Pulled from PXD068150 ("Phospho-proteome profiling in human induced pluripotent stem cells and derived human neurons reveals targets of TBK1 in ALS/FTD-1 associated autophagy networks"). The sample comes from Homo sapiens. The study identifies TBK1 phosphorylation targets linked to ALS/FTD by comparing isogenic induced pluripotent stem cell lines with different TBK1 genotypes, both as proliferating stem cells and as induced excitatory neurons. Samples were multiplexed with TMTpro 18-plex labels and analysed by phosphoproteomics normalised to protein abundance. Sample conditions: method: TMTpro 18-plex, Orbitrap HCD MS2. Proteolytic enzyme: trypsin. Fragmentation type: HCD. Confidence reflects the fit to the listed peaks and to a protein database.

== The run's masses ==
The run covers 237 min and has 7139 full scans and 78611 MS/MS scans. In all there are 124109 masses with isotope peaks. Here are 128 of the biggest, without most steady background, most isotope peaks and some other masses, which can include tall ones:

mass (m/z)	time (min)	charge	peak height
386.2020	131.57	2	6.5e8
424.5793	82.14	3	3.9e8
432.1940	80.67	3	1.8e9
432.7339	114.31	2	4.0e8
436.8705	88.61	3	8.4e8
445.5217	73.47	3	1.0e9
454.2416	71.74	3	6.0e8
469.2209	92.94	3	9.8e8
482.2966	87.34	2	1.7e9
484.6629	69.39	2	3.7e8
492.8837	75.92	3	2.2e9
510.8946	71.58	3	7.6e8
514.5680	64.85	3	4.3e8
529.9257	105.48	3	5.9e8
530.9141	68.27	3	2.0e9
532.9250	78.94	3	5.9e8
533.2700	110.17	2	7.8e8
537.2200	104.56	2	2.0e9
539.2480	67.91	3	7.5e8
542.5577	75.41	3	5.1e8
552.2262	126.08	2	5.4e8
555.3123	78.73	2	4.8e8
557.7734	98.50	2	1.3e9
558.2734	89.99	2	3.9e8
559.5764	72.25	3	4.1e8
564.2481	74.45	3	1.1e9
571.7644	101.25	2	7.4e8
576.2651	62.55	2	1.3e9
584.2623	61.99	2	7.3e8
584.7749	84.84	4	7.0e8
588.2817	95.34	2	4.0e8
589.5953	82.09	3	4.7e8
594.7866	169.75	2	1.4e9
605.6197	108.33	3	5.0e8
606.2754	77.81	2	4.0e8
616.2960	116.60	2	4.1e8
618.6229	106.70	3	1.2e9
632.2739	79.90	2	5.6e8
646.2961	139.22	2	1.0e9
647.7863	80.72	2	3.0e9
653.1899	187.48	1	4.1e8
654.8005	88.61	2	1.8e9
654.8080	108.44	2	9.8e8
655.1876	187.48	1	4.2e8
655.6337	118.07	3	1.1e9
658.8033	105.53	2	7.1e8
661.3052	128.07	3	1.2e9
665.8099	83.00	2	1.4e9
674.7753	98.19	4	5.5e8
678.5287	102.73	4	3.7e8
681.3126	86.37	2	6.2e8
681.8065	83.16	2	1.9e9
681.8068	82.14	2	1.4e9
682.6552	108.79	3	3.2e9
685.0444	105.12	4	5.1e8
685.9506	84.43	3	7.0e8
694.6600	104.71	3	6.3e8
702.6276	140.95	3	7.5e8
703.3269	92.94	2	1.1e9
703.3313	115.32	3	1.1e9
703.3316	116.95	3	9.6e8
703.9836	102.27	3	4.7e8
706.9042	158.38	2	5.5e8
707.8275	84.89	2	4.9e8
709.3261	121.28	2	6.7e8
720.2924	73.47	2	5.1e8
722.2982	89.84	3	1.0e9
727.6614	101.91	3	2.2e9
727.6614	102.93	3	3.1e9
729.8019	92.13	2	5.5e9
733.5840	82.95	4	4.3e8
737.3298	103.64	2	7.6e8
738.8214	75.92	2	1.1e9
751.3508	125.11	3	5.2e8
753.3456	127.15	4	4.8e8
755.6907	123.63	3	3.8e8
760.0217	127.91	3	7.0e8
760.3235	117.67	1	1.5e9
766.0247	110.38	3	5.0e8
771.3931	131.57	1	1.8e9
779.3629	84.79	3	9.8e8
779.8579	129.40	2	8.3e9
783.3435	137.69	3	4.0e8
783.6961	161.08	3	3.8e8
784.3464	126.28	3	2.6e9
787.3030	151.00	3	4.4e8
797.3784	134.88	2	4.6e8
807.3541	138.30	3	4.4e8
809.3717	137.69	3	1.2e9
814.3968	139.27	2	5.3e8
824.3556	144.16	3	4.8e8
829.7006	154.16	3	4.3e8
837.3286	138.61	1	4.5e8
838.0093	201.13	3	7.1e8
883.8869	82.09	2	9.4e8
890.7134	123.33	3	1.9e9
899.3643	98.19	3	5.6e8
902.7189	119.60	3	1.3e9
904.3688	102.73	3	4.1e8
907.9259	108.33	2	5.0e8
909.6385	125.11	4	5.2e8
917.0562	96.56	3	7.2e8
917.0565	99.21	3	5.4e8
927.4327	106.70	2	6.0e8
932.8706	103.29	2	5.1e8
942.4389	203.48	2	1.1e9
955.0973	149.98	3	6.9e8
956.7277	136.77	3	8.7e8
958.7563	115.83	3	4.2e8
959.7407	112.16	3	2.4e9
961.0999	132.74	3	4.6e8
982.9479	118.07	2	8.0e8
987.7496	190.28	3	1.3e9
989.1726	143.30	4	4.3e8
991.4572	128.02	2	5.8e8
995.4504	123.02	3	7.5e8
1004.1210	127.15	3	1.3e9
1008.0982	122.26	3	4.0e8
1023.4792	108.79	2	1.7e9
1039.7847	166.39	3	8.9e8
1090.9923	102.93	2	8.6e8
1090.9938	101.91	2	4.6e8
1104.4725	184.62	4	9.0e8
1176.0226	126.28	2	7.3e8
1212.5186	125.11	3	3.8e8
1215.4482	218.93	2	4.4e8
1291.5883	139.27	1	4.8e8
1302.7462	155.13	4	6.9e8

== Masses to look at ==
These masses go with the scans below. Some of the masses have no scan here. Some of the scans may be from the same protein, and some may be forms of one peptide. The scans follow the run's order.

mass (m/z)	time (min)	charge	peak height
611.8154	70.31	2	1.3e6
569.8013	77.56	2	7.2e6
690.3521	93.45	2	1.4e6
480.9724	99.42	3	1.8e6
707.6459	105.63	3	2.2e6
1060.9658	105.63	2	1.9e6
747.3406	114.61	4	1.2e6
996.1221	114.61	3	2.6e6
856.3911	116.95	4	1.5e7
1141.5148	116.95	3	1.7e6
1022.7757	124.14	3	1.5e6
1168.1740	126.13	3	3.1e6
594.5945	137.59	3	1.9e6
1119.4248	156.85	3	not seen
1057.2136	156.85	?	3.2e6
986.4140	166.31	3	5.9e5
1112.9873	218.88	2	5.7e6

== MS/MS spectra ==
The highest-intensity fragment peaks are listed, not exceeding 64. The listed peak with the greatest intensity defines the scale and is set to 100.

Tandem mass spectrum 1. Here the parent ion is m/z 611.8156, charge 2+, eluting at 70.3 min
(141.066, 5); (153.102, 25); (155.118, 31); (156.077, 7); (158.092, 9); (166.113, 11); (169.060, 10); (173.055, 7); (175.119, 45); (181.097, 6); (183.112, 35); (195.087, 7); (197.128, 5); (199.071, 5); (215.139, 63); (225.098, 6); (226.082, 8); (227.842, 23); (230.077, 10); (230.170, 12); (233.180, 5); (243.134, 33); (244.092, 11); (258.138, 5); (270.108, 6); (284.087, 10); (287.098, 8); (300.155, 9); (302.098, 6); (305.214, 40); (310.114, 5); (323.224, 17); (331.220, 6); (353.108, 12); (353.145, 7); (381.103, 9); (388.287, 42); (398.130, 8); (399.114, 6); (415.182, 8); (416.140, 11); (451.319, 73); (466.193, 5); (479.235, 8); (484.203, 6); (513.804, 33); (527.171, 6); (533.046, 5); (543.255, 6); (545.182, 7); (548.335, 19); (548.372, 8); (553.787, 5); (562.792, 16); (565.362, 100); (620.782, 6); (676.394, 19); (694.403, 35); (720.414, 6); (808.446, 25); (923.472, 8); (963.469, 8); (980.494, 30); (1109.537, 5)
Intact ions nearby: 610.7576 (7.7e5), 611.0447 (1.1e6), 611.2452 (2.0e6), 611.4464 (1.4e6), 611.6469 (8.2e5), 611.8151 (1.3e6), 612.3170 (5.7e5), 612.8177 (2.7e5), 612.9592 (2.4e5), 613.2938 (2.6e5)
First choice: IEGDNENK(tmtpro) 0.99
From: RNA-binding protein FXR1 (FXR1, P51114)
What each peak is:
- y1 +K(tmtpro), 451.319
- y2 +N, 565.362
- y3 +E, 694.403
- y4 +N, 808.446
- y5 +D, 923.472
- y6 +G, 980.494
- y7 +E, 1109.537
- b2 +IE, 243.134
- b3 +G, 300.155
- b4 +D, 415.182
- y2-NH3, 548.335
- y3-H2O, 676.394
- y6-NH3, 963.469
- a2, 215.139
- int GD, 173.055
- int NE-H2O, 226.082
- int DN, 230.077
- int NE, 244.092
- int EGD-H2O, 284.087
- int GDN, 287.098
- int EGD, 302.098
- int EGDN, 416.140
- whole tag, 305.214

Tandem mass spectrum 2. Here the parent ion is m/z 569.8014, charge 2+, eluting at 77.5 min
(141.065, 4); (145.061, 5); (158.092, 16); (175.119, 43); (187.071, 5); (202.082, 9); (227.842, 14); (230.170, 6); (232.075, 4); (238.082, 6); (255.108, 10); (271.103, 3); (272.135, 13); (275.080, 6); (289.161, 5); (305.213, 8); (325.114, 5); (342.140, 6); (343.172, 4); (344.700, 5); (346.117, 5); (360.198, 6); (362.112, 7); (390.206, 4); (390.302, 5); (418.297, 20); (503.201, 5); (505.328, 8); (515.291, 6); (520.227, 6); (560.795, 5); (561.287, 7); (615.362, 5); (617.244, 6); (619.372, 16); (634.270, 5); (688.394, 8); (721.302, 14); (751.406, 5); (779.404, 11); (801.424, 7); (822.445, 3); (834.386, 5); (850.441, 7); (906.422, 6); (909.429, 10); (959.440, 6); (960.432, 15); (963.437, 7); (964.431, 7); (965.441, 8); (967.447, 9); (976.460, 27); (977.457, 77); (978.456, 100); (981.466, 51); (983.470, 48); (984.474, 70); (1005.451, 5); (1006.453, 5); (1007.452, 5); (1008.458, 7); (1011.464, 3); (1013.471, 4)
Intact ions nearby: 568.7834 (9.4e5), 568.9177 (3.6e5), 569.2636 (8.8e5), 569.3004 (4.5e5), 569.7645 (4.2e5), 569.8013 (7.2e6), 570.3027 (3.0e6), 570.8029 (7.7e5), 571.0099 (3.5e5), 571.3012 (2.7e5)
First choice: (tmtpro)-LSNC(cam)ANR 0.99
From: Protein O-GlcNAcase (OGA, O60502)
What each peak is:
- y1 +R, 175.119
- y2 +N, 289.161
- y3 +A, 360.198
- y4 +C(cam), 520.227
- y5 +N, 634.270
- y6 +S, 721.302
- b1 +(tmtpro)-L, 418.297
- b2 +S, 505.328
- b3 +N, 619.372
- b4 +C(cam), 779.404
- b5 +A, 850.441
- y1-NH3, 158.092
- y2-NH3, 272.135
- y3-NH3, 343.172
- y4-NH3, 503.201
- y5-NH3, 617.244
- a1, 390.302
- a4, 751.406
- a5, 822.445
- p-H2O^2, 560.795
- p-NH3^2, 561.287
- int NC(cam)A, 346.117
- int SNC(cam), 362.112
- whole tag, 305.213

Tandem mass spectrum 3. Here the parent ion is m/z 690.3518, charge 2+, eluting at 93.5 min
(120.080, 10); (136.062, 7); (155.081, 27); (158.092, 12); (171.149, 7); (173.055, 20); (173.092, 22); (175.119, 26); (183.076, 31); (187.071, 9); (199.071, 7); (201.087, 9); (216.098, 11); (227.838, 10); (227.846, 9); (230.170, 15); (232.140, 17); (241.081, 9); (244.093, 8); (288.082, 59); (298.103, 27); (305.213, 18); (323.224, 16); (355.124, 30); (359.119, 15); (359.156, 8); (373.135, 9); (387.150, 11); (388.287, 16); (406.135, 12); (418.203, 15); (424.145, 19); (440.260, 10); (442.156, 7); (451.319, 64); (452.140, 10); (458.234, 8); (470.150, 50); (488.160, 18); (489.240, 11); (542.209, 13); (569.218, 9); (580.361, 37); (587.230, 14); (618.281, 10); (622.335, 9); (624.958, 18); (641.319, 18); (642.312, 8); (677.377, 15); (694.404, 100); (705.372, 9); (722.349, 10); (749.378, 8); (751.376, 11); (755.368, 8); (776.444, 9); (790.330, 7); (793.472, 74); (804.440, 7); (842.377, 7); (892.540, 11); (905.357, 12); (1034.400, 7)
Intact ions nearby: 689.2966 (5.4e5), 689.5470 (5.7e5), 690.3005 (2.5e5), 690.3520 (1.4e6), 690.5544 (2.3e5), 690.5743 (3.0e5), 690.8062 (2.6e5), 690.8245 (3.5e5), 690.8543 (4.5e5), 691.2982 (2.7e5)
First choice: EADGDVVNEK(tmtpro) 0.99
From: Arginine/serine-rich protein PNISR (PNISR, Q8TF01)
What each peak is:
- y1 +K(tmtpro), 451.319
- y2 +E, 580.361
- y3 +N, 694.404
- y4 +V, 793.472
- y5 +V, 892.540
- b2 +EA, 201.087
- b4 +DG, 373.135
- b5 +D, 488.160
- b6 +V, 587.230
- y3-NH3, 677.377
- y4-NH3, 776.444
- b2-H2O, 183.076
- b3-H2O, 298.103
- b4-H2O, 355.124
- b5-H2O, 470.150
- b6-H2O, 569.218
- a2, 173.092
- int DG, 173.055
- int AD, 187.071
- int NE-CO, 216.098
- int NE, 244.093
- int DGD, 288.082
- int ADGD, 359.119
- int DGDV, 387.150
- whole tag, 305.213

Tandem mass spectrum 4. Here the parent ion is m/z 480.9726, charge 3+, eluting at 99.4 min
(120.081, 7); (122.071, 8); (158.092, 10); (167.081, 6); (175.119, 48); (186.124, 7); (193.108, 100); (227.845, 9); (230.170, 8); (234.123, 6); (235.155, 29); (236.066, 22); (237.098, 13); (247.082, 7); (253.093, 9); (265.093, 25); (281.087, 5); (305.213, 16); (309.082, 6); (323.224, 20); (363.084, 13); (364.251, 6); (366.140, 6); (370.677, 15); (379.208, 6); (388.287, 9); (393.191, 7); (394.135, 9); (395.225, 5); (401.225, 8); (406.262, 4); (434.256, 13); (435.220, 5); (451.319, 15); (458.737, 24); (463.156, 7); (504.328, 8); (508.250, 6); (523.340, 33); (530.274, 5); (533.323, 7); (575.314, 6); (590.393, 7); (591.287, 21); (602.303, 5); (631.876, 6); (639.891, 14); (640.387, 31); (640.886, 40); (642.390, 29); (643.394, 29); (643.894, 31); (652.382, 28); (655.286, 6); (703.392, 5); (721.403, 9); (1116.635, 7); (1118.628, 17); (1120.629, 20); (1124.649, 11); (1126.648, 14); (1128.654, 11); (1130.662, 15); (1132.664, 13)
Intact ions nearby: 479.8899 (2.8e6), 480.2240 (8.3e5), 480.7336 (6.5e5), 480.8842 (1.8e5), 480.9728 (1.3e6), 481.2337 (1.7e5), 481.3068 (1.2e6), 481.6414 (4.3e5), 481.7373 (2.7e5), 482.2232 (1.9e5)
First choice: (tmtpro)-EVSTLK(tmtpro)R 0.50
From: Protein O-GlcNAcase (OGA, O60502), if the peptide is right
What each peak is:
- y1 +R, 175.119
- y6^2, 504.328
- b1 +(tmtpro)-E, 434.256
- b2 +V, 533.323
- b4 +ST, 721.403
- y1-NH3, 158.092
- y2-NH3, 590.393
- b4-H2O, 703.392
- a1, 406.262
- whole tag, 305.213

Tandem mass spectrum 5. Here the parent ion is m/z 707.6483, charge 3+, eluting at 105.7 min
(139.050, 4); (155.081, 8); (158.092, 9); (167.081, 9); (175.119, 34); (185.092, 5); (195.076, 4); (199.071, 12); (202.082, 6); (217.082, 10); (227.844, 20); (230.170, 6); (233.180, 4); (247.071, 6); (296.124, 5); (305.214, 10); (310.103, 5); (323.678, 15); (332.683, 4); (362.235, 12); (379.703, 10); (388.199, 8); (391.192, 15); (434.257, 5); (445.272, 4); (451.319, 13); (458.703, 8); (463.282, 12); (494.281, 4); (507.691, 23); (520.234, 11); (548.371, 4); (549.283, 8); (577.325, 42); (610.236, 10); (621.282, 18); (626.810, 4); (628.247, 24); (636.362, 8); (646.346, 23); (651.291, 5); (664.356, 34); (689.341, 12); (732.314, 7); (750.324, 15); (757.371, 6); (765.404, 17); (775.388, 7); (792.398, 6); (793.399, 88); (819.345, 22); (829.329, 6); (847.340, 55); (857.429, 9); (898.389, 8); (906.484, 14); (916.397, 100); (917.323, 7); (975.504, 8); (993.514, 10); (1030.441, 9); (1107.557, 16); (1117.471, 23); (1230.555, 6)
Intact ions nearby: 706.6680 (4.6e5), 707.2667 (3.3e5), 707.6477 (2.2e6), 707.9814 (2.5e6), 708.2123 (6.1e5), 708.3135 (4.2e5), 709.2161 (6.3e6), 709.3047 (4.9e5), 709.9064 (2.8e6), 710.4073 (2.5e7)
First choice: (tmtpro)-GTNSELSNPS(ph)ETESER 0.99
From: RNA-binding protein FXR1 (FXR1, P51114)
What each peak is:
- y1 +R, 175.119
- y3 +SE, 391.192
- y4 +E, 520.234
- y5 +T, 621.282
- y6 +E, 750.324
- y7 +S(ph), 917.323
- y8^2 +P, 507.691
- b1 +(tmtpro)-G, 362.235
- b2 +T, 463.282
- b3 +N, 577.325
- b4 +S, 664.356
- b5 +E, 793.399
- b6 +L, 906.484
- b7 +S, 993.514
- b8 +N, 1107.557
- y1-NH3, 158.092
- y6-H2O, 732.314
- y7-H3PO4, 819.345
- y8-H3PO4, 916.397
- y8-H3PO4^2, 458.703
- y9-H3PO4, 1030.441
- y10-H3PO4, 1117.471
- y11-H3PO4, 1230.555
- b2-H2O, 445.272
- b4-H2O, 646.346
- b5-H2O, 775.388
- b7-H2O, 975.504
- a4, 636.362
- a5, 765.404
- int SE-H2O, 199.071
- int NS, 202.082
- int SE, 217.082
- whole tag, 305.214

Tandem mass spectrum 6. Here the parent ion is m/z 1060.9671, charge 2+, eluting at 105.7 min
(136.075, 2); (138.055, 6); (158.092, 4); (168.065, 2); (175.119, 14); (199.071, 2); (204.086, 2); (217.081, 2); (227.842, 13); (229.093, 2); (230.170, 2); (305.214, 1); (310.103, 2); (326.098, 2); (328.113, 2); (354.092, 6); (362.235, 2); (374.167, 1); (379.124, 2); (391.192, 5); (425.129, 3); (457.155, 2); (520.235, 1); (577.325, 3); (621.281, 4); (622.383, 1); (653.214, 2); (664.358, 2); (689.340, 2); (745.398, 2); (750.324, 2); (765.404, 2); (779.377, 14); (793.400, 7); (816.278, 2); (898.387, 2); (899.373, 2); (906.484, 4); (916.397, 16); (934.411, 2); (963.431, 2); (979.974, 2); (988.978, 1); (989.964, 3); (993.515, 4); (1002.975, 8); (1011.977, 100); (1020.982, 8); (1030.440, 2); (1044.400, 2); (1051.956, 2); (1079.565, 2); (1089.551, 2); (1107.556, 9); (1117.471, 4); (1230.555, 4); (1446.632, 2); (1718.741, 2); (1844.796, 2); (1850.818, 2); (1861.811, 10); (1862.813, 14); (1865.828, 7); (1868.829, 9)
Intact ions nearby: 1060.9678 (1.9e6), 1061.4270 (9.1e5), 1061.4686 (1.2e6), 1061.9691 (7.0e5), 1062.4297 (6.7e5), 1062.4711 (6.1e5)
The same neutral mass as scan 5, in a different charge state and at about the same time. Shared peaks include scan 5's b6, b7, b8, y1, y3, y4, y5 and y6.
First choice: (tmtpro)-GTNSELSNPS(ph)ETESER 0.99
From: RNA-binding protein FXR1 (FXR1, P51114)
What each peak is:
- y1 +R, 175.119
- y3 +SE, 391.192
- y4 +E, 520.235
- y5 +T, 621.281
- y6 +E, 750.324
- b1 +(tmtpro)-G, 362.235
- b3 +TN, 577.325
- b4 +S, 664.358
- b5 +E, 793.400
- b6 +L, 906.484
- b7 +S, 993.515
- b8 +N, 1107.556
- y1-NH3, 158.092
- y3-NH3, 374.167
- y8-H3PO4, 916.397
- y9-H3PO4, 1030.440
- y10-H3PO4, 1117.471
- y11-H3PO4, 1230.555
- y13-H3PO4, 1446.632
- b8-H2O, 1089.551
- a5, 765.404
- a8, 1079.565
- p-H3PO4^2, 1011.977
- p-H2O^2, 1051.956
- int SE-H2O, 199.071
- int SE, 217.081
- whole tag, 305.214

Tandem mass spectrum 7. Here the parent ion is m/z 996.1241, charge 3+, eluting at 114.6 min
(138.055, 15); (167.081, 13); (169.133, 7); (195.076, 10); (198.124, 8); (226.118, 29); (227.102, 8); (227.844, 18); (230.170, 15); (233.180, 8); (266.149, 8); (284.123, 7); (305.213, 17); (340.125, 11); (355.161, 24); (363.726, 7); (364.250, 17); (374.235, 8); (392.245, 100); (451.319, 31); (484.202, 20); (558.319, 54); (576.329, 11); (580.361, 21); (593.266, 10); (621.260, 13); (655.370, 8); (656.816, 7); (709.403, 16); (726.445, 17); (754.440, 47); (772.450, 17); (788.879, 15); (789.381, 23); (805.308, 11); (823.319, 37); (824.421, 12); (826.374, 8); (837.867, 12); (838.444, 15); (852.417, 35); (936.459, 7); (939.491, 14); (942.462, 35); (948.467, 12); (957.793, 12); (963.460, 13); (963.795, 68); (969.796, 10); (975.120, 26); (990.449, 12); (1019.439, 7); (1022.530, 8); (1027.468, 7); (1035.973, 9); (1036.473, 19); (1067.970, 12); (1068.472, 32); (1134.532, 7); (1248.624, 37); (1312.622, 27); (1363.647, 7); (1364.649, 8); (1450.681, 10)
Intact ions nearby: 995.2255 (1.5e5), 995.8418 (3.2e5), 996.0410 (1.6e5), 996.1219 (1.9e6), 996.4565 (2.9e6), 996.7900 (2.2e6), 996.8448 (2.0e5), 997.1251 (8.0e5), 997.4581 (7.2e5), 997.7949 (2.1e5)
First choice: (tmtpro)-SPS(ph)PVPQEEHSDPEM(ox)TEEEK(tmtpro) 0.98
From: Arginine/serine-rich protein PNISR (PNISR, Q8TF01)
What each peak is:
- y1 +K(tmtpro), 451.319
- y2 +E, 580.361
- y3 +E, 709.403
- y4 +E, 838.444
- y5 +T, 939.491
- y8 +PEM(ox), 1312.622
- y8^2, 656.816
- y11^2 +HSD, 826.374
- y14^2 +QEE, 1019.439
- y15^2 +P, 1067.970
- b1 +(tmtpro)-S, 392.245
- b5, 852.417
- b12^2, 837.867
- y6-CH4SO, 1022.530
- y8-CH4SO, 1248.624
- y9-CH4SO, 1363.647
- y10-CH4SO, 1450.681
- y15-CH4SO^2, 1035.973
- b3-H3PO4, 558.319
- b4-H3PO4, 655.370
- b5-H3PO4, 754.440
- b12-H3PO4^2, 788.879
- a1, 364.250
- a5, 824.421
- p-H3PO4^3, 963.460
- p-NH3^3, 990.449
- int PQ-CO, 198.124
- int PQ, 226.118
- int PE, 227.102
- int HSD, 340.125
- int PQE, 355.161
- int PQEE, 484.202
- int PQEEH, 621.260
- whole tag, 305.213
- b12-H3PO4^2 M+1, 789.381
- y15-CH4SO^2 M+1, 1036.473
- y9-CH4SO M+1, 1364.649

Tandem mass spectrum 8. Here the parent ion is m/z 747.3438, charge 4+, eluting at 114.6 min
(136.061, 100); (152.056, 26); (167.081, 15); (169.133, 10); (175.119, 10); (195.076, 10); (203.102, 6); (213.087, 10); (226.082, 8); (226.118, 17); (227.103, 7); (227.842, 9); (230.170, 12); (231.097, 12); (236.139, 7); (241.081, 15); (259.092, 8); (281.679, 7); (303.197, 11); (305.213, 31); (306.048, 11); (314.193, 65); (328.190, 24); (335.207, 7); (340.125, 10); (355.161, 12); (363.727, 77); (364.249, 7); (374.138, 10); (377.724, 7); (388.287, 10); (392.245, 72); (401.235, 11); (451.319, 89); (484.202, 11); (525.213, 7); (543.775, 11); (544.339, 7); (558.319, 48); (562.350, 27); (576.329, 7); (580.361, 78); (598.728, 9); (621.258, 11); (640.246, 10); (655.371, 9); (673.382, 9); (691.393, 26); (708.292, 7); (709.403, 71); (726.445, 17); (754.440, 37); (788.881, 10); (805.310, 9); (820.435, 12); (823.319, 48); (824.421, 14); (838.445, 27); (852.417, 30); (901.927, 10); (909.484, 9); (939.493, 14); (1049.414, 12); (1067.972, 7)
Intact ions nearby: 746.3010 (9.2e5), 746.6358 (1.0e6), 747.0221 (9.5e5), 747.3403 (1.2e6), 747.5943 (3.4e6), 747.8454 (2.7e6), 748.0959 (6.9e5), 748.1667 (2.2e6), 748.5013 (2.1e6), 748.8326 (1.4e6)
The same neutral mass as scan 7, at another charge and at about the same time. The peaks in common include scan 7's b1, b5, y1, y2, y3, y4, y5 and y15^2.
First choice: (tmtpro)-SPS(ph)PVPQEEHSDPEM(ox)TEEEK(tmtpro) 0.99
From: Arginine/serine-rich protein PNISR (PNISR, Q8TF01)
What each peak is:
- y1 +K(tmtpro), 451.319
- y2 +E, 580.361
- y3 +E, 709.403
- y4 +E, 838.445
- y5 +T, 939.493
- y15^2, 1067.972
- b1 +(tmtpro)-S, 392.245
- b5, 852.417
- y2-H2O, 562.350
- y2-H2O^2, 281.679
- y3-H2O, 691.393
- y4-H2O, 820.435
- b3-H3PO4, 558.319
- b4-H3PO4, 655.371
- b5-H3PO4, 754.440
- b12-H3PO4^2, 788.881
- b14-H3PO4^2, 901.927
- a1, 364.249
- a5, 824.421
- int TE-CO, 203.102
- int DP, 213.087
- int PQ, 226.118
- int PE, 227.103
- int TE, 231.097
- int EE-H2O, 241.081
- int EE, 259.092
- int HSD, 340.125
- int PQE, 355.161
- int PEM(ox), 374.138
- int PQEE, 484.202
- int PQEEH, 621.258
- int PQEEHS, 708.292
- whole tag, 305.213

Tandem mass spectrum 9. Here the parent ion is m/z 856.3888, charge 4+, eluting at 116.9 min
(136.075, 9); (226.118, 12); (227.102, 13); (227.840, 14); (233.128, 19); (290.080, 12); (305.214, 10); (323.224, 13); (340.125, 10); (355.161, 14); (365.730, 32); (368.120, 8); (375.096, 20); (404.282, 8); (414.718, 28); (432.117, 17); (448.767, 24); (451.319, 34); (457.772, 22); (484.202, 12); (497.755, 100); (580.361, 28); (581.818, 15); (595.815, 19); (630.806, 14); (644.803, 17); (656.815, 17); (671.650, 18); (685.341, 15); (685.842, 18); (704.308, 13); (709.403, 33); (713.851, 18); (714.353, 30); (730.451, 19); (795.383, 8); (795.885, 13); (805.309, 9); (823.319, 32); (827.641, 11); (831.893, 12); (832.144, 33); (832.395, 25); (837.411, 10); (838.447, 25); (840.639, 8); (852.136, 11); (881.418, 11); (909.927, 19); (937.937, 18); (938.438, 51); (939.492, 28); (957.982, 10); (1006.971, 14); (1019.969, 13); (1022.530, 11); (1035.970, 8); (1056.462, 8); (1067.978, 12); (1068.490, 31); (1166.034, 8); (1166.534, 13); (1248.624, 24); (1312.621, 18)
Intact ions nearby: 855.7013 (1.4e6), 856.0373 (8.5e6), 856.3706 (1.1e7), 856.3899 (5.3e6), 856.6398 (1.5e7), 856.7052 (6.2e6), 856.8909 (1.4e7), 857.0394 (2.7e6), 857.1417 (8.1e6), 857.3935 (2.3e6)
Compared with scan 7, the neutral mass is about 436.18 Da heavier. Recurring here: scan 7's y1, y2, y3, y4, y5, y8, y8^2 and y15^2.
First choice: (tmtpro)-VTRS(ph)PS(ph)PVPQEEHSDPEM(ox)TEEEK(tmtpro) 0.95; (tmtpro)-VT(ph)RSPS(ph)PVPQEEHSDPEM(ox)TEEEK(tmtpro) 0.05
From: Arginine/serine-rich protein PNISR (PNISR, Q8TF01)
What each peak is for the first candidate:
- y1 +K(tmtpro), 451.319
- y2 +E, 580.361
- y3 +E, 709.403
- y4 +E, 838.447
- y5 +T, 939.492
- y8 +PEM(ox), 1312.621
- y8^2, 656.815
- y15^2, 1067.978
- y17^2 +PV, 1166.034
- b1 +(tmtpro)-V, 404.282
- b4^2 +TRS(ph), 414.718
- b8^2, 644.803
- b15^3, 704.308
- y6-CH4SO, 1022.530
- y8-CH4SO, 1248.624
- y15-CH4SO^2, 1035.970
- b4-H3PO4, 730.451
- b4-H3PO4^2, 365.730
- b6-H3PO4^2, 497.755
- b8-H3PO4^2, 595.815
- b12-H3PO4^2, 837.411
- b15-H3PO4^2, 1006.971
- p-H3PO4^4, 831.893
- p-NH3^4, 852.136
- int PQ, 226.118
- int PE, 227.102
- int HSD, 340.125
- int PQE, 355.161
- int PQEE, 484.202
- whole tag, 305.214
- p-H3PO4^4 M+1, 832.144
- p-H3PO4^4 M+2, 832.395
- y17^2 M+1, 1166.534

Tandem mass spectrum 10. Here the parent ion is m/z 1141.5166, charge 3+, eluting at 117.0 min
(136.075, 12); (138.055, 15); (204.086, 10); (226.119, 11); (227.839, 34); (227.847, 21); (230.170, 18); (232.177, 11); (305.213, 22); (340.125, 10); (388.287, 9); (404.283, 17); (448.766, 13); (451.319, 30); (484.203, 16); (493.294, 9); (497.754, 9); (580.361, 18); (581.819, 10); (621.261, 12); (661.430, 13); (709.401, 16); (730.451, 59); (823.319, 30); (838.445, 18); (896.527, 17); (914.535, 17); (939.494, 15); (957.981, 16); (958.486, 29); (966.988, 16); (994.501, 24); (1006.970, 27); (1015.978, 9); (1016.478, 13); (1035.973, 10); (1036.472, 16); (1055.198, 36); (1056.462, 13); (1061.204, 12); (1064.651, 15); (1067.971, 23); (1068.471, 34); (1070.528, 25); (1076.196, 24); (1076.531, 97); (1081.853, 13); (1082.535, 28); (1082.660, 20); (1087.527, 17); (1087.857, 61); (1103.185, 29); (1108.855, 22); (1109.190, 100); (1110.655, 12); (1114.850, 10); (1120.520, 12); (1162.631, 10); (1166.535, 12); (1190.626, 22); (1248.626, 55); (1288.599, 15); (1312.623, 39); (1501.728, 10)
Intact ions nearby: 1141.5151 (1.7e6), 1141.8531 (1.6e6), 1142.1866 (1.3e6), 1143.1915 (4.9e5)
The same neutral mass as scan 9, in a different charge state and at about the same time. Recurring here: that scan's b1, y1, y2, y3, y4, y5, y8 and y15^2.
First choice: (tmtpro)-VTRS(ph)PS(ph)PVPQEEHSDPEM(ox)TEEEK(tmtpro) 0.95
From: Arginine/serine-rich protein PNISR (PNISR, Q8TF01)
What each peak is:
- y1 +K(tmtpro), 451.319
- y2 +E, 580.361
- y3 +E, 709.401
- y4 +E, 838.445
- y5 +T, 939.494
- y8 +PEM(ox), 1312.623
- y15^2, 1067.971
- b1 +(tmtpro)-V, 404.283
- b3 +TR, 661.430
- b8, 1288.599
- y8-CH4SO, 1248.626
- y15-CH4SO^2, 1035.973
- b4-H3PO4, 730.451
- b6-H3PO4, 994.501
- b6-H3PO4^2, 497.754
- b8-H3PO4, 1190.626
- b15-H3PO4^2, 1006.970
- p-H3PO4^3, 1108.855
- int HSD, 340.125
- int PQEE, 484.203
- int PQEEH, 621.261
- whole tag, 305.213
- y15-CH4SO^2 M+1, 1036.472
- y15^2 M+1, 1068.471

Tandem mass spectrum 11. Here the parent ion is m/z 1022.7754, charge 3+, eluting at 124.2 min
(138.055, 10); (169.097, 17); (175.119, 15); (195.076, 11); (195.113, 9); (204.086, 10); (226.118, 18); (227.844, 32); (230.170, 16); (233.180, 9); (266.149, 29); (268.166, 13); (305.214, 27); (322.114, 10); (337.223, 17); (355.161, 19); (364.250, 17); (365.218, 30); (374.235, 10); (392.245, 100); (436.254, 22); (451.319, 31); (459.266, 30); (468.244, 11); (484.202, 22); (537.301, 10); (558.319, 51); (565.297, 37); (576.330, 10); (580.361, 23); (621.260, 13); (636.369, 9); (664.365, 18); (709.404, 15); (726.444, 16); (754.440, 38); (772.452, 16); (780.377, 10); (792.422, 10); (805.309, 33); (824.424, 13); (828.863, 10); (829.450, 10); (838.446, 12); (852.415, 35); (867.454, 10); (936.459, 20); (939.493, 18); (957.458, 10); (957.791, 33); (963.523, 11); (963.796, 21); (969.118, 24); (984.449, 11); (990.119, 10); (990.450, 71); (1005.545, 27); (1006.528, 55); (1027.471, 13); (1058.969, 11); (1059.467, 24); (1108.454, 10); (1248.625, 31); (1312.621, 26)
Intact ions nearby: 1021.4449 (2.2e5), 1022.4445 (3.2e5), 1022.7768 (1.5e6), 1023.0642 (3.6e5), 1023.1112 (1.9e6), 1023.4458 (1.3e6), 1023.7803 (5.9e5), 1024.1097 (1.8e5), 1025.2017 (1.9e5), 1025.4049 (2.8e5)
Against scan 7, the neutral mass is about 79.95 Da heavier. Recurring here: scan 7's b1, b5, y1, y2, y3, y4, y5 and y8.
First choice: (tmtpro)-SPS(ph)PVPQEEHS(ph)DPEM(ox)TEEEK(tmtpro) 0.90
From: Arginine/serine-rich protein PNISR (PNISR, Q8TF01)
What each peak is:
- y1 +K(tmtpro), 451.319
- y2 +E, 580.361
- y3 +E, 709.404
- y4 +E, 838.446
- y5 +T, 939.493
- y8 +PEM(ox), 1312.621
- b1 +(tmtpro)-S, 392.245
- b5, 852.415
- y8-CH4SO, 1248.625
- y15-H3PO4^2, 1058.969
- b3-H3PO4, 558.319
- b5-H3PO4, 754.440
- b12-H3PO4^2, 828.863
- a1, 364.250
- a5, 824.424
- p-H3PO4^3, 990.119
- int PQE, 355.161
- int PQEE, 484.202
- int PQEEH, 621.260
- whole tag, 305.214
- y15-H3PO4^2 M+1, 1059.467

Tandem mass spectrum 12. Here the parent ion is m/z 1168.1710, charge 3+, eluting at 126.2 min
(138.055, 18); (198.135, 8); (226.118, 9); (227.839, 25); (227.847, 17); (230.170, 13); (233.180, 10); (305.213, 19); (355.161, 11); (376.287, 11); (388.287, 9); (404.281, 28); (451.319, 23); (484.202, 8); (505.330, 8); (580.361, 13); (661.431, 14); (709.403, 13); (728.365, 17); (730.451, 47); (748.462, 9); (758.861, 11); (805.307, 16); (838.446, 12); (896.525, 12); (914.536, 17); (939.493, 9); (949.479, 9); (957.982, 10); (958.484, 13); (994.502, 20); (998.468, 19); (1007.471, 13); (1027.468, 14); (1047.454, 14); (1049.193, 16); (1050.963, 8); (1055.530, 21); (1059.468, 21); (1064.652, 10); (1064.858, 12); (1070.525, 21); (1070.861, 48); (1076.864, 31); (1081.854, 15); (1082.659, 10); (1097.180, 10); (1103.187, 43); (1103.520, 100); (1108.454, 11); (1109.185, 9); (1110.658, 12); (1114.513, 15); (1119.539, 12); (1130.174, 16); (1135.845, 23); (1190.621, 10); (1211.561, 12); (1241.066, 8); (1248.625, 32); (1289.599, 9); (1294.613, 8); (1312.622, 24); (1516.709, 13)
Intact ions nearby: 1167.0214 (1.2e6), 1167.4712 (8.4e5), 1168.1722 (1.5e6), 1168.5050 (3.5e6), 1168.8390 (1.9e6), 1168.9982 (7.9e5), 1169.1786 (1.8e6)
First choice: unknown

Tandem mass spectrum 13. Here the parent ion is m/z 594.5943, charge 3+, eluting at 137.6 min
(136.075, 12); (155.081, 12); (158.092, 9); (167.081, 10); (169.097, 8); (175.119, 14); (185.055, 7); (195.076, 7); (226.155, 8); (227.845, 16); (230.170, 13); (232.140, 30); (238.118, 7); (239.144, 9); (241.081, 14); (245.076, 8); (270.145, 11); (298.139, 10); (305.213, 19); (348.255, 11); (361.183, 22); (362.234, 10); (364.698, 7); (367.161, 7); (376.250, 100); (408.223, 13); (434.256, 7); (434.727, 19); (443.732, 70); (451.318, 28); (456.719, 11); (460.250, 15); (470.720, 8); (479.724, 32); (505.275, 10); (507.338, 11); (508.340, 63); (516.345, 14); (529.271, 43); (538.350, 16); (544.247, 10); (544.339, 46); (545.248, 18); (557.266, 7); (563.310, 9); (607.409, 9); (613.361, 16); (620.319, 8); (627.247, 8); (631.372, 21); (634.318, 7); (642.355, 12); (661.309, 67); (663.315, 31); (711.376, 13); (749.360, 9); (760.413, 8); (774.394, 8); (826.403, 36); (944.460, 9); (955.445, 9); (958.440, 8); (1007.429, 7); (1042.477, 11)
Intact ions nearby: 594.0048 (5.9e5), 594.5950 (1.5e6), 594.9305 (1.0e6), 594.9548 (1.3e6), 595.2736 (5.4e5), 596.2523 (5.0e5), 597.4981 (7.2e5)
First choice: (tmtpro)-APASEDS(ph)LS(ph)VEGR 0.99
From: G protein-regulated inducer of neurite outgrowth 2 (GPRIN2, O60269)
What each peak is:
- y1 +R, 175.119
- y2 +G, 232.140
- y3 +E, 361.183
- y4 +V, 460.250
- y5 +S(ph), 627.247
- b1 +(tmtpro)-A, 376.250
- b3 +PA, 544.339
- b4 +S, 631.372
- b5 +E, 760.413
- y1-NH3, 158.092
- y5-H3PO4, 529.271
- y6-H3PO4, 642.355
- b4-H2O, 613.361
- b7-H3PO4, 944.460
- a1, 348.255
- a3, 516.345
- whole tag, 305.213

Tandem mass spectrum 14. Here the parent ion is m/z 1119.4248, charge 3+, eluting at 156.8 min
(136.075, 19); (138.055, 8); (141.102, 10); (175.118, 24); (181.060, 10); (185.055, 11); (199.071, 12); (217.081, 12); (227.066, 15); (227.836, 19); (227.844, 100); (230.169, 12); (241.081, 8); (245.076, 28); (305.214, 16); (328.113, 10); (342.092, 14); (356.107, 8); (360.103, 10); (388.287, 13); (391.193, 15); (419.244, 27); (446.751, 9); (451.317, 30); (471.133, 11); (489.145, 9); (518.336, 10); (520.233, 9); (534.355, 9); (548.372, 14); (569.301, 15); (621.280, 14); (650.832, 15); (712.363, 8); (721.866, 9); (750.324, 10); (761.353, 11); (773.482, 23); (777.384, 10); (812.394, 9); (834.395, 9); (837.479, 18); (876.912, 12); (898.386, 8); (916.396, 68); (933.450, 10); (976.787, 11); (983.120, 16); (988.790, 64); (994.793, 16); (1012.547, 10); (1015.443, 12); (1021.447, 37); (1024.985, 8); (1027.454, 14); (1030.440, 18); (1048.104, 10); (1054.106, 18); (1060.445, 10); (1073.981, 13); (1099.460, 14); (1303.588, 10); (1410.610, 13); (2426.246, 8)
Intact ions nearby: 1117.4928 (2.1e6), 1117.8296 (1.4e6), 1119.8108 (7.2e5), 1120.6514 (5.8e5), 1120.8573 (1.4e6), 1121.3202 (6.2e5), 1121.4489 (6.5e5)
Relative to scan 5, this peptide measures about 1235.33 Da heavier. The peaks in common include scan 5's y1, y3, y4, y5 and y6.
First choice: (tmtpro)-RGPNYTSGYGT(ph)NS(ph)ELS(ph)NPS(ph)ETESER 0.70; (tmtpro)-RGPNYTSGY(ph)GTNS(ph)ELS(ph)NPS(ph)ETESER 0.05
From: RNA-binding protein FXR1 (FXR1, P51114), if the peptide is right
What each peak is for the first candidate:
- y1 +R, 175.118
- y3 +SE, 391.193
- y4 +E, 520.233
- y5 +T, 621.280
- y6 +E, 750.324
- b2 +(tmtpro)-RG, 518.336
- b5^2 +PNY, 446.751
- b8^2 +TSG, 569.301
- b9^2 +Y, 650.832
- y8-H3PO4, 916.396
- y9-H3PO4, 1030.440
- immonium Y, 136.075
- whole tag, 305.214

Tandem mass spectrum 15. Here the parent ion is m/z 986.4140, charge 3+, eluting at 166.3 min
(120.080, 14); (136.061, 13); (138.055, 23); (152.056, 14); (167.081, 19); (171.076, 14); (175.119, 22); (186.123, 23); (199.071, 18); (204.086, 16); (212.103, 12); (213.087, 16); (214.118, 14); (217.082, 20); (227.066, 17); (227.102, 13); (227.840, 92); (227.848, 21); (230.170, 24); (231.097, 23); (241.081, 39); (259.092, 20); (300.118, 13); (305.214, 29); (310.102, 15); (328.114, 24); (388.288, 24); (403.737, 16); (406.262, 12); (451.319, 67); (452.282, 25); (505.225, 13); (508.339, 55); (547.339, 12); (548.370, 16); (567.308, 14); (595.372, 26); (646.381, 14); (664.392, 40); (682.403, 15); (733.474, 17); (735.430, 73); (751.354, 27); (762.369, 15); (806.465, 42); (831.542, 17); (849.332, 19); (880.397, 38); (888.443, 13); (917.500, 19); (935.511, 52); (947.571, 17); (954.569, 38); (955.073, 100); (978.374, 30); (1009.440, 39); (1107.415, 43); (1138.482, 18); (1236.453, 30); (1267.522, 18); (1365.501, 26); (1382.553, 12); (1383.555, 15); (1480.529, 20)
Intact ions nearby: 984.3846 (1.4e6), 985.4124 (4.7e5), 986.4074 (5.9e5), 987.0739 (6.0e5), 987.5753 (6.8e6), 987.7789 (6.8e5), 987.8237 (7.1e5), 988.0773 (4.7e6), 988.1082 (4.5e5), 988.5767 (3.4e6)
First choice: (tmtpro)-FDS(ph)DEEEEDTENVEAAS(ph)SGK(tmtpro) isolated at M+1 0.95
From: Arginine/serine-rich protein PNISR (PNISR, Q8TF01)
What each peak is:
- y1 +K(tmtpro), 451.319
- y2 +G, 508.339
- y3 +S, 595.372
- y4 +S(ph), 762.369
- b1 +(tmtpro)-F, 452.282
- b2 +D, 567.308
- b4 +S(ph)D, 849.332
- b5 +E, 978.374
- b6 +E, 1107.415
- b7 +E, 1236.453
- b8 +E, 1365.501
- b9 +D, 1480.529
- y4-H3PO4, 664.392
- y5-H3PO4, 735.430
- y6-H3PO4, 806.465
- y6-H3PO4^2, 403.737
- y7-H3PO4, 935.511
- b4-H3PO4, 751.354
- b5-H3PO4, 880.397
- b6-H3PO4, 1009.440
- b7-H3PO4, 1138.482
- b8-H3PO4, 1267.522
- b9-H3PO4, 1382.553
- int NV-CO, 186.123
- int DT-H2O, 199.071
- int TE-H2O, 213.087
- int NV, 214.118
- int DT, 217.082
- int TE, 231.097
- int EE-H2O, 241.081
- int EE, 259.092
- immonium F, 120.080
- whole tag, 305.214
- b9-H3PO4 M+1, 1383.555

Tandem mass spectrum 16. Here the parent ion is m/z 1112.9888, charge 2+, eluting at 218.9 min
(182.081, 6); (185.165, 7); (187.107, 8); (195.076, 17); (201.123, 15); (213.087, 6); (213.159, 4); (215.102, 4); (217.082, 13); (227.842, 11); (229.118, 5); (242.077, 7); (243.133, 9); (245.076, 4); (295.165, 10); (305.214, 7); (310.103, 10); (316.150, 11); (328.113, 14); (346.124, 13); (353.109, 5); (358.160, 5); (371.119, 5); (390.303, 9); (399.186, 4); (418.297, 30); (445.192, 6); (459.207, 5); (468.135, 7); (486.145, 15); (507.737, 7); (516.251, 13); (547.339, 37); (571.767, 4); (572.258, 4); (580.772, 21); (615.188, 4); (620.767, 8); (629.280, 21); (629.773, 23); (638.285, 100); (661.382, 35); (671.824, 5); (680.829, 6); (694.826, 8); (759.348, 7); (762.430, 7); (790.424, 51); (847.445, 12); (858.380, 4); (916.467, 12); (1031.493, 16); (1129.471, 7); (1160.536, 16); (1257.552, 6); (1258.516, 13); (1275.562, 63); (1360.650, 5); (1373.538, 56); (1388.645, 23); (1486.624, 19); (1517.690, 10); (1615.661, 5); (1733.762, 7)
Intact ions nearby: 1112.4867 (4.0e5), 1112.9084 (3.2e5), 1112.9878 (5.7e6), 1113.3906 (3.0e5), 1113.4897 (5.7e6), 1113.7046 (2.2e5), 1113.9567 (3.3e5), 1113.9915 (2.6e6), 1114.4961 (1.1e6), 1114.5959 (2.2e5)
First choice: (tmtpro)-LENEGS(ph)DEDIETDVLY 0.99
From: Protein O-GlcNAcase (OGA, O60502)
What each peak is:
- y1 +Y, 182.081
- y2 +L, 295.165
- b1 +(tmtpro)-L, 418.297
- b2 +E, 547.339
- b3 +N, 661.382
- b4 +E, 790.424
- b5 +G, 847.445
- b7 +S(ph)D, 1129.471
- b8 +E, 1258.516
- b9 +D, 1373.538
- b10 +I, 1486.624
- b11 +E, 1615.661
- b6-H3PO4, 916.467
- b7-H3PO4, 1031.493
- b8-H3PO4, 1160.536
- b9-H3PO4, 1275.562
- b10-H3PO4, 1388.645
- b11-H3PO4, 1517.690
- b13-H3PO4, 1733.762
- a1, 390.303
- a4, 762.430
- int VL-CO, 185.165
- int DV-CO, 187.107
- int DI-CO, 201.123
- int VL, 213.159
- int DV, 215.102
- int TD, 217.082
- int DI, 229.118
- int IE, 243.133
- int DE, 245.076
- int TDV, 316.150
- int ETD-H2O, 328.113
- int ETD, 346.124
- int EDI, 358.160
- int ETDV, 445.192
- int DIET, 459.207
- whole tag, 305.214

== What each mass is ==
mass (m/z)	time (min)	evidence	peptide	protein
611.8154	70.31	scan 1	IEGDNENK(tmtpro)	FXR1
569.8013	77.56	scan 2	(tmtpro)-LSNC(cam)ANR	OGA
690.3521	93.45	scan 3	EADGDVVNEK(tmtpro)	PNISR
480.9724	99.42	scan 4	(tmtpro)-EVSTLK(tmtpro)R (uncertain)	OGA, if the peptide is right
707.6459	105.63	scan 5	(tmtpro)-GTNSELSNPS(ph)ETESER	FXR1
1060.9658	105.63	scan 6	(tmtpro)-GTNSELSNPS(ph)ETESER	FXR1
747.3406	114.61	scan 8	(tmtpro)-SPS(ph)PVPQEEHSDPEM(ox)TEEEK(tmtpro)	PNISR
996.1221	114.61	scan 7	(tmtpro)-SPS(ph)PVPQEEHSDPEM(ox)TEEEK(tmtpro)	PNISR
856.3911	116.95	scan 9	(tmtpro)-VTRS(ph)PS(ph)PVPQEEHSDPEM(ox)TEEEK(tmtpro) (site uncertain)	PNISR
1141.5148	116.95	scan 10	(tmtpro)-VTRS(ph)PS(ph)PVPQEEHSDPEM(ox)TEEEK(tmtpro)	PNISR
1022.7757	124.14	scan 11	(tmtpro)-SPS(ph)PVPQEEHS(ph)DPEM(ox)TEEEK(tmtpro)	PNISR
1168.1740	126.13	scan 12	unknown	-
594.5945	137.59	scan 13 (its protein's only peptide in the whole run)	(tmtpro)-APASEDS(ph)LS(ph)VEGR	GPRIN2 (rests on one peptide)
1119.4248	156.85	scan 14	(tmtpro)-RGPNYTSGYGT(ph)NS(ph)ELS(ph)NPS(ph)ETESER (uncertain)	FXR1, if the peptide is right
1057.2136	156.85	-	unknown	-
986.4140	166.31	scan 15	(tmtpro)-FDS(ph)DEEEEDTENVEAAS(ph)SGK(tmtpro) isolated at M+1	PNISR
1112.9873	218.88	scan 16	(tmtpro)-LENEGS(ph)DEDIETDVLY	OGA

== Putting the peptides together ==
- Scans 1, 5 and 6: 2 peptides of RNA-binding protein FXR1 (FXR1, P51114). These scans cover residues 318-325 and 400-415 of its 621 residues. Scan 14 may belong here too.
- Scans 2 and 16: 2 peptides of Protein O-GlcNAcase (OGA, O60502). These scans cover residues 359-374 and 628-634 of its 916 residues. Scan 4 may belong here too.
- Scans 3, 7, 8, 9, 10, 11 and 15: 4 peptides of Arginine/serine-rich protein PNISR (PNISR, Q8TF01). These scans cover residues 288-330 and 473-482 of its 805 residues.